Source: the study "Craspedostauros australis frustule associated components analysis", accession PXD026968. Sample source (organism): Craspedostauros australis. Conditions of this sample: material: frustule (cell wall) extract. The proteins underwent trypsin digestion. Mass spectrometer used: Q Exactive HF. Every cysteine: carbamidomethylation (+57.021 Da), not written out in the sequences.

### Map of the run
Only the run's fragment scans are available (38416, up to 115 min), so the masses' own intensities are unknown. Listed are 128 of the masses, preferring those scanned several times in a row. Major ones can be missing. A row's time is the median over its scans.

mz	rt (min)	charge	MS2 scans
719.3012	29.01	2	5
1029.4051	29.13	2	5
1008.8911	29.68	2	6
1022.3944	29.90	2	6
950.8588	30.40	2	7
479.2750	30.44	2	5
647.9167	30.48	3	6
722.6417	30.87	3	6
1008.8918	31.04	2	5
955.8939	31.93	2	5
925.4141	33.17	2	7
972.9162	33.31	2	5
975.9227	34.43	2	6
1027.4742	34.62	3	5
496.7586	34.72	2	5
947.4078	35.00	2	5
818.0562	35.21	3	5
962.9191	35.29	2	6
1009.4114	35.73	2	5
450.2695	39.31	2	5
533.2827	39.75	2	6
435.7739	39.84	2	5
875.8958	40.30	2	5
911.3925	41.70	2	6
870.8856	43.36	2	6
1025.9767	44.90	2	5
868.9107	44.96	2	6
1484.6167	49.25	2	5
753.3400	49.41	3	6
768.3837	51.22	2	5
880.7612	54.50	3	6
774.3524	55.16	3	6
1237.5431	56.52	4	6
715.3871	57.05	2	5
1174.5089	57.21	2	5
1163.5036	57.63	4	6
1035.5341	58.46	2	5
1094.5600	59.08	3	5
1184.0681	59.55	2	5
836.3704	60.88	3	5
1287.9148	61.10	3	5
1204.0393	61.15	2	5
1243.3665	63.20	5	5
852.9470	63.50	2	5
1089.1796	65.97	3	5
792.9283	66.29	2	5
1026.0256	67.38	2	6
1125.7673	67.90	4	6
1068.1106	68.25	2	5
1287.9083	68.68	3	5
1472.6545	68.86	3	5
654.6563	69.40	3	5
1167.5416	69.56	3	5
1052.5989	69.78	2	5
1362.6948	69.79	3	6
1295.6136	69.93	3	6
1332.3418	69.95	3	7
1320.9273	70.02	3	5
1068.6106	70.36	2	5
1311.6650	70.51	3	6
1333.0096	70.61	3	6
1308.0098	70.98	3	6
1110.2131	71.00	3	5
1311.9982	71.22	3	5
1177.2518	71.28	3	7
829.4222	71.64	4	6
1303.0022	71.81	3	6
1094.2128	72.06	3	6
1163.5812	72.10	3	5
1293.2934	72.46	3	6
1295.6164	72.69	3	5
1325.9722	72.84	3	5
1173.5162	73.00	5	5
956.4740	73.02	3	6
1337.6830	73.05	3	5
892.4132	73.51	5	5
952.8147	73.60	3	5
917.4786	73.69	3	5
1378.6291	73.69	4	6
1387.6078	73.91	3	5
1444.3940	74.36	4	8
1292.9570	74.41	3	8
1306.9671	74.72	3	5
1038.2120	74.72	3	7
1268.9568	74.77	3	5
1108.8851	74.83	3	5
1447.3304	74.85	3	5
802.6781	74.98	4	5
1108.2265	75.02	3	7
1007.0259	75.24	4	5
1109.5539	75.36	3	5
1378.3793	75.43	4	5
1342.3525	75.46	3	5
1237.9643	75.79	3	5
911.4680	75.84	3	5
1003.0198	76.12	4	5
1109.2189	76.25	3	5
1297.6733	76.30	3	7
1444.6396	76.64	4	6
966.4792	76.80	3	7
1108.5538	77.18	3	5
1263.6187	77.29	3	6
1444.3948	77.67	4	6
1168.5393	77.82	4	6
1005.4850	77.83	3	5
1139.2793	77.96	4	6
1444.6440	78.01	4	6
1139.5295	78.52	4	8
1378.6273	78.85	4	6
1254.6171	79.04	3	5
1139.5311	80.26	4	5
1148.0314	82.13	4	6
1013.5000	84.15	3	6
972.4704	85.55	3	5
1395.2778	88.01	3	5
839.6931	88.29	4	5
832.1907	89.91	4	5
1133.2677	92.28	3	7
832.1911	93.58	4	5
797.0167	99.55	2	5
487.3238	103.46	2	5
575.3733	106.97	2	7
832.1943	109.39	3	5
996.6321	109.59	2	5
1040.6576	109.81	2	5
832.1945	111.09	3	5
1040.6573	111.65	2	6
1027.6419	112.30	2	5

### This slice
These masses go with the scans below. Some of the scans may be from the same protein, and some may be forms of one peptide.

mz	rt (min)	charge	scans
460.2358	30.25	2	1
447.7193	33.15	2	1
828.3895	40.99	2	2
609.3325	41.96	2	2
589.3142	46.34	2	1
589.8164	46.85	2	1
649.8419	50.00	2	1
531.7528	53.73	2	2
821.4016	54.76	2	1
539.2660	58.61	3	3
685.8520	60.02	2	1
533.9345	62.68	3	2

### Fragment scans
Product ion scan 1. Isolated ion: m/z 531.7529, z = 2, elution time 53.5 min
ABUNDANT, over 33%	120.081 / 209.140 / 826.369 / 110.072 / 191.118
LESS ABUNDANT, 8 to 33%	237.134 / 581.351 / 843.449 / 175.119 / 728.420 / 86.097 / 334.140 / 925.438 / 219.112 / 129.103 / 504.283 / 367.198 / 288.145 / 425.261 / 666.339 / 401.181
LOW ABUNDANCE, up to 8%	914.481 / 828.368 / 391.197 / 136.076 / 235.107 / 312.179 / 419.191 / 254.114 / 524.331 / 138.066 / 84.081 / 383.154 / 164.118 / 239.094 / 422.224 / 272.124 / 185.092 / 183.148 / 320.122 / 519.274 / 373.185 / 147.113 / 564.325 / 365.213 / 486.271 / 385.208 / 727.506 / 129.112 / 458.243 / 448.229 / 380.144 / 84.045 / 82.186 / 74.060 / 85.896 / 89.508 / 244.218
First choice: HVCFACLR
ID confidence: 99%
Fragment annotation: 86.097 = imm L/I; 110.072 = imm H; 120.081 = imm F; 175.119 = y1; 191.118 = internal FA-CO; 209.140 = a2; 219.112 = internal FA; 237.134 = b2; 448.229 = y3; 519.274 = y4; 666.339 = y5; 826.369 = y6; 925.438 = y7

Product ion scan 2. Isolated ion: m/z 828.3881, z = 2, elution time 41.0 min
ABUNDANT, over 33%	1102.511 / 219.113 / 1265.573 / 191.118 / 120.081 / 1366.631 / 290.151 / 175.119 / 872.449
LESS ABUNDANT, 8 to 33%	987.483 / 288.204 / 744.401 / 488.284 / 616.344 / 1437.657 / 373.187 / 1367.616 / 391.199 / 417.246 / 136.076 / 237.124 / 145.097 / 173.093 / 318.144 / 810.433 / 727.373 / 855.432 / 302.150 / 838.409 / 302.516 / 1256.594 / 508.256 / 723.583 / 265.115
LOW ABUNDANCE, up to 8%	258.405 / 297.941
First choice: AFATYDDQQQAELR
ID confidence: 99%
Fragment annotation: 120.081 = imm F; 136.076 = imm Y; 145.097 = internal AT-CO; 173.093 = internal AT; 175.119 = y1; 191.118 = a2; 219.113 = b2; 288.204 = y2; 290.151 = b3; 373.187 = b4-H2O; 391.199 = b4; 417.246 = y3; 488.284 = y4; 616.344 = y5; 727.373 = y6-NH3; 744.401 = y6; 855.432 = y7-NH3; 872.449 = y7; 987.483 = y8; 1102.511 = y9; 1265.573 = y10; 1366.631 = y11; 1437.657 = y12

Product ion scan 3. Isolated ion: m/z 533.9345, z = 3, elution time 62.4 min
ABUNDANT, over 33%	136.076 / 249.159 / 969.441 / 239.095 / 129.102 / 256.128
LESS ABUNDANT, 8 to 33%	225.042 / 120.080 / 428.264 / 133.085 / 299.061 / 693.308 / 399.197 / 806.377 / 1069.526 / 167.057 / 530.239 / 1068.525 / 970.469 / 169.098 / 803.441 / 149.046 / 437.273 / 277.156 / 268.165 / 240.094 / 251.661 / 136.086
First choice: LYSPAVYLYMHDK
ID confidence: 99%
Fragment annotation: 129.102 = y1-H2O; 136.076 = imm Y; 169.098 = internal PA; 249.159 = a2; 256.128 = internal SPA; 268.165 = internal PAV; 277.156 = b2; 399.197 = y3; 530.239 = y4; 693.308 = y5; 806.377 = y6; 969.441 = y7; 1068.525 = y8; 1069.526 = y8 iso1

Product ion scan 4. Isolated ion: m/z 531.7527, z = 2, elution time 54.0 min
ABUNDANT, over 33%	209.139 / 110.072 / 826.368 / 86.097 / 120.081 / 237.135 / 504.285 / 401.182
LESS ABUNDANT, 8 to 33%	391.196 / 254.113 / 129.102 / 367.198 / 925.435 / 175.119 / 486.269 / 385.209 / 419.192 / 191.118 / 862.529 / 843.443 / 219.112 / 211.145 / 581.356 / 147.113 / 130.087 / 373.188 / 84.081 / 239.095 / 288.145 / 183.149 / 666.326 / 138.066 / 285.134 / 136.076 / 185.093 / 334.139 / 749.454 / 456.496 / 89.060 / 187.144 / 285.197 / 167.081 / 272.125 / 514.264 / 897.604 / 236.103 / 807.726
The same precursor as scan 1. The peaks in common include that scan's b2, y1, y5, y6 and y7.
First choice: HVCFACLR
ID confidence: 95%
Fragment annotation: 86.097 = imm L/I; 110.072 = imm H; 120.081 = imm F; 175.119 = y1; 191.118 = internal FA-CO; 209.139 = a2; 219.112 = internal FA; 237.135 = b2; 666.326 = y5; 826.368 = y6; 925.435 = y7

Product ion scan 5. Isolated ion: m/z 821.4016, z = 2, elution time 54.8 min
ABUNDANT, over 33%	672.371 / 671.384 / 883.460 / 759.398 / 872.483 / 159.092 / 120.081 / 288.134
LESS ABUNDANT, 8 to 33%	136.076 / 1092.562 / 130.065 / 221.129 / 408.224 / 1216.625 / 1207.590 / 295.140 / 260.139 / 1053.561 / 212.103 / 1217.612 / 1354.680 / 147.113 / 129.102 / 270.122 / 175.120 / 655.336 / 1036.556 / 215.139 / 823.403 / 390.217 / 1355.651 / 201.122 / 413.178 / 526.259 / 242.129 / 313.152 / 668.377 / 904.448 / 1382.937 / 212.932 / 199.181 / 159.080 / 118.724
First choice: WTFDGYLSPSNNIK
ID confidence: 98%
Fragment annotation: 120.081 = imm F; 129.102 = y1-H2O; 136.076 = imm Y; 147.113 = y1; 159.092 = imm W; 201.122 = internal LS; 260.139 = a2; 270.122 = b2-H2O; 288.134 = b2; 413.178 = internal PSNN; 526.259 = internal PSNNI; 655.336 = y6-NH3; 672.371 = y6; 759.398 = y7; 872.483 = y8; 1092.562 = y10; 1207.590 = y11; 1354.680 = y12

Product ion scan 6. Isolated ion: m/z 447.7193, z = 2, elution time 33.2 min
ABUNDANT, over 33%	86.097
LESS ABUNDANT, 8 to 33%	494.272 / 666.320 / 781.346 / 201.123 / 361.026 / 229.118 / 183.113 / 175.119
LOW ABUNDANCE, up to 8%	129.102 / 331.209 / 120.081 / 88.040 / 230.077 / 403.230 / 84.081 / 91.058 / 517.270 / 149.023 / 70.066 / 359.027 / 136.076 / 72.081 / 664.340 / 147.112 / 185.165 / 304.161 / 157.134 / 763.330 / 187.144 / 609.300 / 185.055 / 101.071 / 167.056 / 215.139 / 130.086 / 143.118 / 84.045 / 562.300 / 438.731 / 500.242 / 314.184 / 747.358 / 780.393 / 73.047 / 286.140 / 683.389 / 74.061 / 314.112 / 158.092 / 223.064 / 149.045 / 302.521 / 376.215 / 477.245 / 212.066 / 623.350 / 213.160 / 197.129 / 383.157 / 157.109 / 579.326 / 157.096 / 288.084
First choice: LDGDYGVR
ID confidence: 99%
Fragment annotation: 72.081 = imm V; 86.097 = imm L/I; 88.040 = imm D; 129.102 = internal GV-CO; 136.076 = imm Y; 157.096 = internal GV; 157.109 = y1-H2O; 158.092 = y1-NH3; 175.119 = y1; 201.123 = a2; 229.118 = b2; 286.140 = b3; 288.084 = internal DGD; 314.184 = y3-NH3; 331.209 = y3; 383.157 = b4-H2O; 477.245 = y4-NH3; 494.272 = y4; 609.300 = y5; 666.320 = y6; 763.330 = y7-H2O; 781.346 = y7

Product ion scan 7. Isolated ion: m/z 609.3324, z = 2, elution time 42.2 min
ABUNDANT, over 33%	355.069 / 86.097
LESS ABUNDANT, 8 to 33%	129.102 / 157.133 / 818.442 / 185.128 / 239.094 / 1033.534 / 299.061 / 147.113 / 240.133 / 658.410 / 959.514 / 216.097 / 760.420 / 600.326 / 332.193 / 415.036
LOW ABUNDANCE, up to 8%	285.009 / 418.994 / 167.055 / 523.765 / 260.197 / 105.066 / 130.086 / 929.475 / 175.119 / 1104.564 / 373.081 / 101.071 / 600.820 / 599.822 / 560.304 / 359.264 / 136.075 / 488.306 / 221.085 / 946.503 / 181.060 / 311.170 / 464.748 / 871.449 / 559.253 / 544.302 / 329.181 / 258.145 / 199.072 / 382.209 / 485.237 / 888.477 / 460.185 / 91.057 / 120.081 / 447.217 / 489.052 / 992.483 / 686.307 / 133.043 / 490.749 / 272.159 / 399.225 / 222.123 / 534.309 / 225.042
First choice: LASQCGLEVIK
ID confidence: 99%
Fragment annotation: 86.097 = imm L/I; 101.071 = imm Q; 129.102 = y1-H2O; 130.086 = y1-NH3; 133.043 = imm C(cam); 147.113 = y1; 157.133 = a2; 185.128 = b2; 260.197 = y2; 272.159 = b3; 359.264 = y3; 382.209 = b4-H2O; 399.225 = internal GLEV; 460.185 = internal CGLE; 464.748 = y8-H2O++; 488.306 = y4; 600.326 = precursor-H2O++; 600.820 = precursor-NH3++; 658.410 = y6; 818.442 = y7; 929.475 = y8-NH3; 946.503 = y8; 1033.534 = y9; 1104.564 = y10

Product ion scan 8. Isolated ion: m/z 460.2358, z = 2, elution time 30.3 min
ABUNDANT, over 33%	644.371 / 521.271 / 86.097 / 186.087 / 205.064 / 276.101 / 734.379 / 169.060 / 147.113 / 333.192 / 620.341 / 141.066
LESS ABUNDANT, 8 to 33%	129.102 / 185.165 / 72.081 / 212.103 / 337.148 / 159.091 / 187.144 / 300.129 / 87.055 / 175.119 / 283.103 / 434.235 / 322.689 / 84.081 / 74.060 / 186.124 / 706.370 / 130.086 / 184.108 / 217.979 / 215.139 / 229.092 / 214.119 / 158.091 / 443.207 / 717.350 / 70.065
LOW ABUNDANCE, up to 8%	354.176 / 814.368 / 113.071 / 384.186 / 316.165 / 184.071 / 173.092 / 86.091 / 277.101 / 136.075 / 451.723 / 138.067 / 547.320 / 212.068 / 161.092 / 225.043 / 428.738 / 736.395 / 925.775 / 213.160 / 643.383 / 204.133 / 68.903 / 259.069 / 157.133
First choice: ANNVSTWK
ID confidence: 99%
Fragment annotation: 72.081 = imm V; 74.060 = imm T; 84.081 = imm K-NH3; 87.055 = imm N; 129.102 = y1-H2O; 130.086 = y1-NH3; 147.113 = y1; 158.091 = a2; 159.091 = imm W; 169.060 = b2-NH3; 186.087 = b2; 283.103 = b3-NH3; 300.129 = b3; 316.165 = y2-NH3; 333.192 = y2; 434.235 = y3; 451.723 = precursor-NH3++; 521.271 = y4; 620.341 = y5; 717.350 = y6-NH3; 734.379 = y6

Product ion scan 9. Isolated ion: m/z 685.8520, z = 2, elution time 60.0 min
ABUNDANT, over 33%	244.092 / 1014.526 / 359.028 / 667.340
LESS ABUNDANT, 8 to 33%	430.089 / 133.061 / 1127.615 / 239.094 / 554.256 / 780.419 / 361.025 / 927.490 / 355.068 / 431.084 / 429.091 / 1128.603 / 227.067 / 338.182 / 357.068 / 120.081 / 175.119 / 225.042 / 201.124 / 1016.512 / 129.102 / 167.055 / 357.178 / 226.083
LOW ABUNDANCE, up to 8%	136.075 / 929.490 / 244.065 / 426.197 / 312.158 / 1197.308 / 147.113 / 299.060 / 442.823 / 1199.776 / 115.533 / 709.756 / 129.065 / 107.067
First choice: DQISFLLSEYR
ID confidence: 99%
Fragment annotation: 120.081 = imm F; 136.075 = imm Y; 175.119 = y1; 201.124 = internal IS; 226.083 = b2-H2O; 227.067 = b2-NH3; 244.092 = b2; 338.182 = y2; 357.178 = b3; 426.197 = b4-H2O; 554.256 = y4; 667.340 = y5; 780.419 = y6; 927.490 = y7; 1014.526 = y8; 1127.615 = y9

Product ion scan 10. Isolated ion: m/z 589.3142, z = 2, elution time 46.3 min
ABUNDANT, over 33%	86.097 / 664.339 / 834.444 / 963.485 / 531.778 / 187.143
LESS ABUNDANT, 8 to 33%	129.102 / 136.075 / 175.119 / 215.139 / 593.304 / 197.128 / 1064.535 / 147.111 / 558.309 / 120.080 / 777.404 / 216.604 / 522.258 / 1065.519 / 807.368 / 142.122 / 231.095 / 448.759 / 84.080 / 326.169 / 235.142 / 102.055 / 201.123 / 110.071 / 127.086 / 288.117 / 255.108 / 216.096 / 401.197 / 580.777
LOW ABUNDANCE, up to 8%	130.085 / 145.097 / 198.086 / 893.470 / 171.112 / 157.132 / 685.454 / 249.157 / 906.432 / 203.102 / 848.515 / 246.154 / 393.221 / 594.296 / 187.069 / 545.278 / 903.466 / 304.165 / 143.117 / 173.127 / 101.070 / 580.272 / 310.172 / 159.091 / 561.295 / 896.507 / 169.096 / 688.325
First choice: ITEGLAAEFAR
ID confidence: 99%
Fragment annotation: 86.097 = imm L/I; 102.055 = imm E; 120.080 = imm F; 143.117 = internal GL-CO; 171.112 = internal GL; 175.119 = y1; 187.069 = internal EG; 187.143 = a2; 197.128 = b2-H2O; 203.102 = internal TE-CO; 215.139 = b2; 231.095 = internal TE; 246.154 = y2; 288.117 = internal TEG; 326.169 = b3-H2O; 393.221 = y3; 401.197 = b4; 522.258 = y4; 593.304 = y5; 664.339 = y6; 834.444 = y8; 963.485 = y9; 1064.535 = y10

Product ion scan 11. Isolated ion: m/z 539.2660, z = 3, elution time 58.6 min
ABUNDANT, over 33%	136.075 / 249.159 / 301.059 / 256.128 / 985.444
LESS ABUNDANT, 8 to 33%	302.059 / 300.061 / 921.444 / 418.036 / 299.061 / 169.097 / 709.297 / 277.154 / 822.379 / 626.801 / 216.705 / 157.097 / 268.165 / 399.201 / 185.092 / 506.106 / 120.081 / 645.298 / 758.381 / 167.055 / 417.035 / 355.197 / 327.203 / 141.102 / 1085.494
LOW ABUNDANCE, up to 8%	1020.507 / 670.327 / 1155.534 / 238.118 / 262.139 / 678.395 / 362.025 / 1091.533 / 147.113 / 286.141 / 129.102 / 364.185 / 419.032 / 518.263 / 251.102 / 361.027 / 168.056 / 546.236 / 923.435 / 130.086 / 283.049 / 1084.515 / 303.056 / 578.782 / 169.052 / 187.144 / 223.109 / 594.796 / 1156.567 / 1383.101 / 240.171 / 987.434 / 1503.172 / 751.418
Relative to scan 3, the neutral mass is about 15.99 Da heavier. The peaks in common include scan 3's b2 and y3. Shifted by that mass: scan 3's y4 to 546.236, y5 to 709.297, y6 to 822.379, y7 to 985.444, y8 to 1084.515.
First choice: LYSPAVYLYM[Oxidation]HDK
ID confidence: 99%
Fragment annotation: 129.102 = y1-H2O; 130.086 = y1-NH3; 136.075 = imm Y; 147.113 = y1; 238.118 = internal SPA-H2O; 249.159 = a2; 256.128 = internal SPA; 262.139 = y2; 268.165 = internal PAV; 277.154 = b2; 355.197 = internal SPAV; 364.185 = b3; 399.201 = y3; 546.236 = y4; 626.801 = y10++; 645.298 = y5-CH4SO; 670.327 = y11++; 709.297 = y5; 758.381 = y6-CH4SO; 822.379 = y6; 921.444 = y7-CH4SO; 985.444 = y7; 1020.507 = y8-CH4SO; 1084.515 = y8; 1155.534 = y9

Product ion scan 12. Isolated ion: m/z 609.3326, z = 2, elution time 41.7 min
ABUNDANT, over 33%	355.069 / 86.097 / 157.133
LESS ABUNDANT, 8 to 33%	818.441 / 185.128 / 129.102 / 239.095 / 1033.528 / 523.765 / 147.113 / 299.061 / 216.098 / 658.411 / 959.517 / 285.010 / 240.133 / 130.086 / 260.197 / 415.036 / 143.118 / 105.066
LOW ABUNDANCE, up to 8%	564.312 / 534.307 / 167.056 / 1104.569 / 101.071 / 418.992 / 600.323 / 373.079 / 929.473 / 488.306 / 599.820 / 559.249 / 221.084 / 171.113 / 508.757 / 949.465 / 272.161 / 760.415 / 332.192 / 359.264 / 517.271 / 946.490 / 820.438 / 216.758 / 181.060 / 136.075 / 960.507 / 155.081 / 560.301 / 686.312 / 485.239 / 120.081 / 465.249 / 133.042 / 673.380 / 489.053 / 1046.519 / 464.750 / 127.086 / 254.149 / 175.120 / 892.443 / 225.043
The same precursor as scan 7. Shared peaks include that scan's y2, y3, y4, y6, y7, y8, y9 and y10.
First choice: LASQCGLEVIK
ID confidence: 99%
Fragment annotation: 86.097 = imm L/I; 101.071 = imm Q; 129.102 = y1-H2O; 130.086 = y1-NH3; 133.042 = imm C(cam); 143.118 = internal GL-CO; 147.113 = y1; 157.133 = a2; 171.113 = internal GL; 185.128 = b2; 216.098 = internal SQ; 254.149 = b3-H2O; 260.197 = y2; 272.161 = b3; 359.264 = y3; 464.750 = y8-H2O++; 465.249 = y8-H2O++ iso1; 488.306 = y4; 508.757 = y9-NH3++; 517.271 = y9++; 600.323 = precursor-H2O++; 658.411 = y6; 818.441 = y7; 929.473 = y8-NH3; 946.490 = y8; 1033.528 = y9; 1104.569 = y10

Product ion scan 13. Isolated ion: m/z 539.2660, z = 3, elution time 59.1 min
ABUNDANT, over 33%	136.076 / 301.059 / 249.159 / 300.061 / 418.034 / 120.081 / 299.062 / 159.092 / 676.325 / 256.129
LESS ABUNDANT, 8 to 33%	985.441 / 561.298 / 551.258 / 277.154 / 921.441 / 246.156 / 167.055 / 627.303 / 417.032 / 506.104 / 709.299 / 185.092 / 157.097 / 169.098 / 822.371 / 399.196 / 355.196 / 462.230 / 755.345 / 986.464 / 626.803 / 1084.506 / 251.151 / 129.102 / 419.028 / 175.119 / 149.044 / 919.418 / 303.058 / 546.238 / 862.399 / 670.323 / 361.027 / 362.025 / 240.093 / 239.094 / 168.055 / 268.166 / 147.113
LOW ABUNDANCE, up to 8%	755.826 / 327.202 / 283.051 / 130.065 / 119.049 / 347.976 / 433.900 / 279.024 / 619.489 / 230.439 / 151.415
Same precursor as scan 11. Recurring here: that scan's y3, y4, y5, y6, y7, y8, y10++ and y11++.
First choice: LYSPAVYLYM[Oxidation]HDK
ID confidence: 99%
Fragment annotation: 129.102 = y1-H2O; 136.076 = imm Y; 147.113 = y1; 249.159 = a2; 256.129 = internal SPA; 268.166 = internal PAV; 277.154 = b2; 355.196 = internal SPAV; 399.196 = y3; 546.238 = y4; 626.803 = y10++; 627.303 = y10++ iso1; 670.323 = y11++; 709.299 = y5; 822.371 = y6; 921.441 = y7-CH4SO; 985.441 = y7; 1084.506 = y8

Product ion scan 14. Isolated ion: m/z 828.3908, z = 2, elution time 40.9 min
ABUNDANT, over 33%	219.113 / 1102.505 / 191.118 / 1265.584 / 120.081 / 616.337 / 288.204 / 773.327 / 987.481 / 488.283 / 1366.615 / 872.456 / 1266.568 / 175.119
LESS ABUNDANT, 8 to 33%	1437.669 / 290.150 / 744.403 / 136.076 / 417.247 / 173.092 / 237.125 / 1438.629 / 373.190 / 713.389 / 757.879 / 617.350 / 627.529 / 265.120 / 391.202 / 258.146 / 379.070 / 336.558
Same precursor as scan 2 and at about the same time. Shared peaks include scan 2's y5, y6, y7, y8, y9, y10, y11 and y12.
First choice: AFATYDDQQQAELR
ID confidence: 99%
Fragment annotation: 120.081 = imm F; 136.076 = imm Y; 173.092 = internal AT; 175.119 = y1; 191.118 = a2; 219.113 = b2; 237.125 = internal TY-CO; 265.120 = internal TY; 288.204 = y2; 290.150 = b3; 373.190 = b4-H2O; 391.202 = b4; 417.247 = y3; 488.283 = y4; 616.337 = y5; 744.403 = y6; 872.456 = y7; 987.481 = y8; 1102.505 = y9; 1265.584 = y10; 1366.615 = y11; 1437.669 = y12

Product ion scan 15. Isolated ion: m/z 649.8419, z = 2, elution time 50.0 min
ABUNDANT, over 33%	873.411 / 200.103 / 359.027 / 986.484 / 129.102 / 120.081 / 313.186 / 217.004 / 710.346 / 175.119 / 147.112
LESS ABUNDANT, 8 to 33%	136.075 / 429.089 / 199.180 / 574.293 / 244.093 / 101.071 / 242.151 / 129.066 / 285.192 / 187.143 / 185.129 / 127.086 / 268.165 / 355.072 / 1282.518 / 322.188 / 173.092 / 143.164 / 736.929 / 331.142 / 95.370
First choice: GAALLYSTAEFR
ID confidence: 98%
Fragment annotation: 101.071 = a2; 120.081 = imm F; 129.066 = b2; 136.075 = imm Y; 173.092 = internal TA; 175.119 = y1; 185.129 = internal AL; 200.103 = b3; 285.192 = a4; 313.186 = b4; 322.188 = y2; 710.346 = y6; 873.411 = y7

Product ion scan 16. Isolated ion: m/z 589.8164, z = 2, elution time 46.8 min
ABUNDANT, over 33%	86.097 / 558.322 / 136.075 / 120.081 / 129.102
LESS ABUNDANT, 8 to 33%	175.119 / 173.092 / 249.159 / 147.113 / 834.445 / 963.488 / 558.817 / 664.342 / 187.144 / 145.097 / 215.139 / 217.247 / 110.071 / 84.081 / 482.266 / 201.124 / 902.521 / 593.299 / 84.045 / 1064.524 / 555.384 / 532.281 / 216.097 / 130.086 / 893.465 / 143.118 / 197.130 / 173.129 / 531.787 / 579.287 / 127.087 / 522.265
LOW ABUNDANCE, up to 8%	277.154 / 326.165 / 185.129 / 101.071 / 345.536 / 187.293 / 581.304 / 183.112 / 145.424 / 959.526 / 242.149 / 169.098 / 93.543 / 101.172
First choice: ITEGLAAEFAR isolated at M+1
ID confidence: 99%
Fragment annotation: 84.045 = imm E-H2O; 86.097 = imm L/I; 120.081 = imm F; 175.119 = y1; 187.144 = a2; 197.130 = b2-H2O; 215.139 = b2; 242.149 = internal GLA; 326.165 = b3-H2O; 522.265 = y4; 593.299 = y5; 664.342 = y6; 834.445 = y8; 963.488 = y9; 1064.524 = y10

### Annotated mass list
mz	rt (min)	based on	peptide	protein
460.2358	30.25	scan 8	ANNVSTWK	Clathrin heavy chain (A0A7R9WUV7)
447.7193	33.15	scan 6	LDGDYGVR	Uncharacterized protein (A0A7R9ZP41)
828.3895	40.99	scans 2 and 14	AFATYDDQQQAELR	CoA carboxyltransferase C-terminal domain-containing protein (A0A7S0F6B4)
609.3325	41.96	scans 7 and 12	LASQCGLEVIK	Clathrin heavy chain (A0A7R9WUV7)
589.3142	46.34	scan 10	ITEGLAAEFAR	argininosuccinate synthase (A0A7R9ZRP7)
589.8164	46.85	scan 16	ITEGLAAEFAR isolated at M+1	argininosuccinate synthase (A0A7R9ZRP7)
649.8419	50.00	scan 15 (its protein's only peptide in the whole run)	GAALLYSTAEFR	Choline/carnitine acyltransferase domain-containing protein (A0A7R9ZP81) (rests on one peptide)
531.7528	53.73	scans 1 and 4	HVCFACLR	Clathrin heavy chain (A0A7R9WUV7)
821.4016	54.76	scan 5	WTFDGYLSPSNNIK	Uncharacterized protein (A0A7R9ZP41)
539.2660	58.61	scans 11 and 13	LYSPAVYLYM[Oxidation]HDK	Clathrin heavy chain (A0A7R9WUV7)
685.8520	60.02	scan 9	DQISFLLSEYR	Peptidase S49 domain-containing protein (A0A7R9ZSU9)
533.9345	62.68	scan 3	LYSPAVYLYMHDK	Clathrin heavy chain (A0A7R9WUV7)

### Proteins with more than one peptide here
- Scans 1, 3, 4, 7, 8, 11, 12 and 13: 4 peptides of Clathrin heavy chain (CAUS1442_LOCUS6085, A0A7R9WUV7). These scans cover residues 24-39, 45-55 and 134-146 of its 161 residues.
- Scans 5 and 6: 2 peptides of Uncharacterized protein (CAUS1442_LOCUS7932, A0A7R9ZP41). These scans cover residues 85-98 and 137-144 of its 209 residues.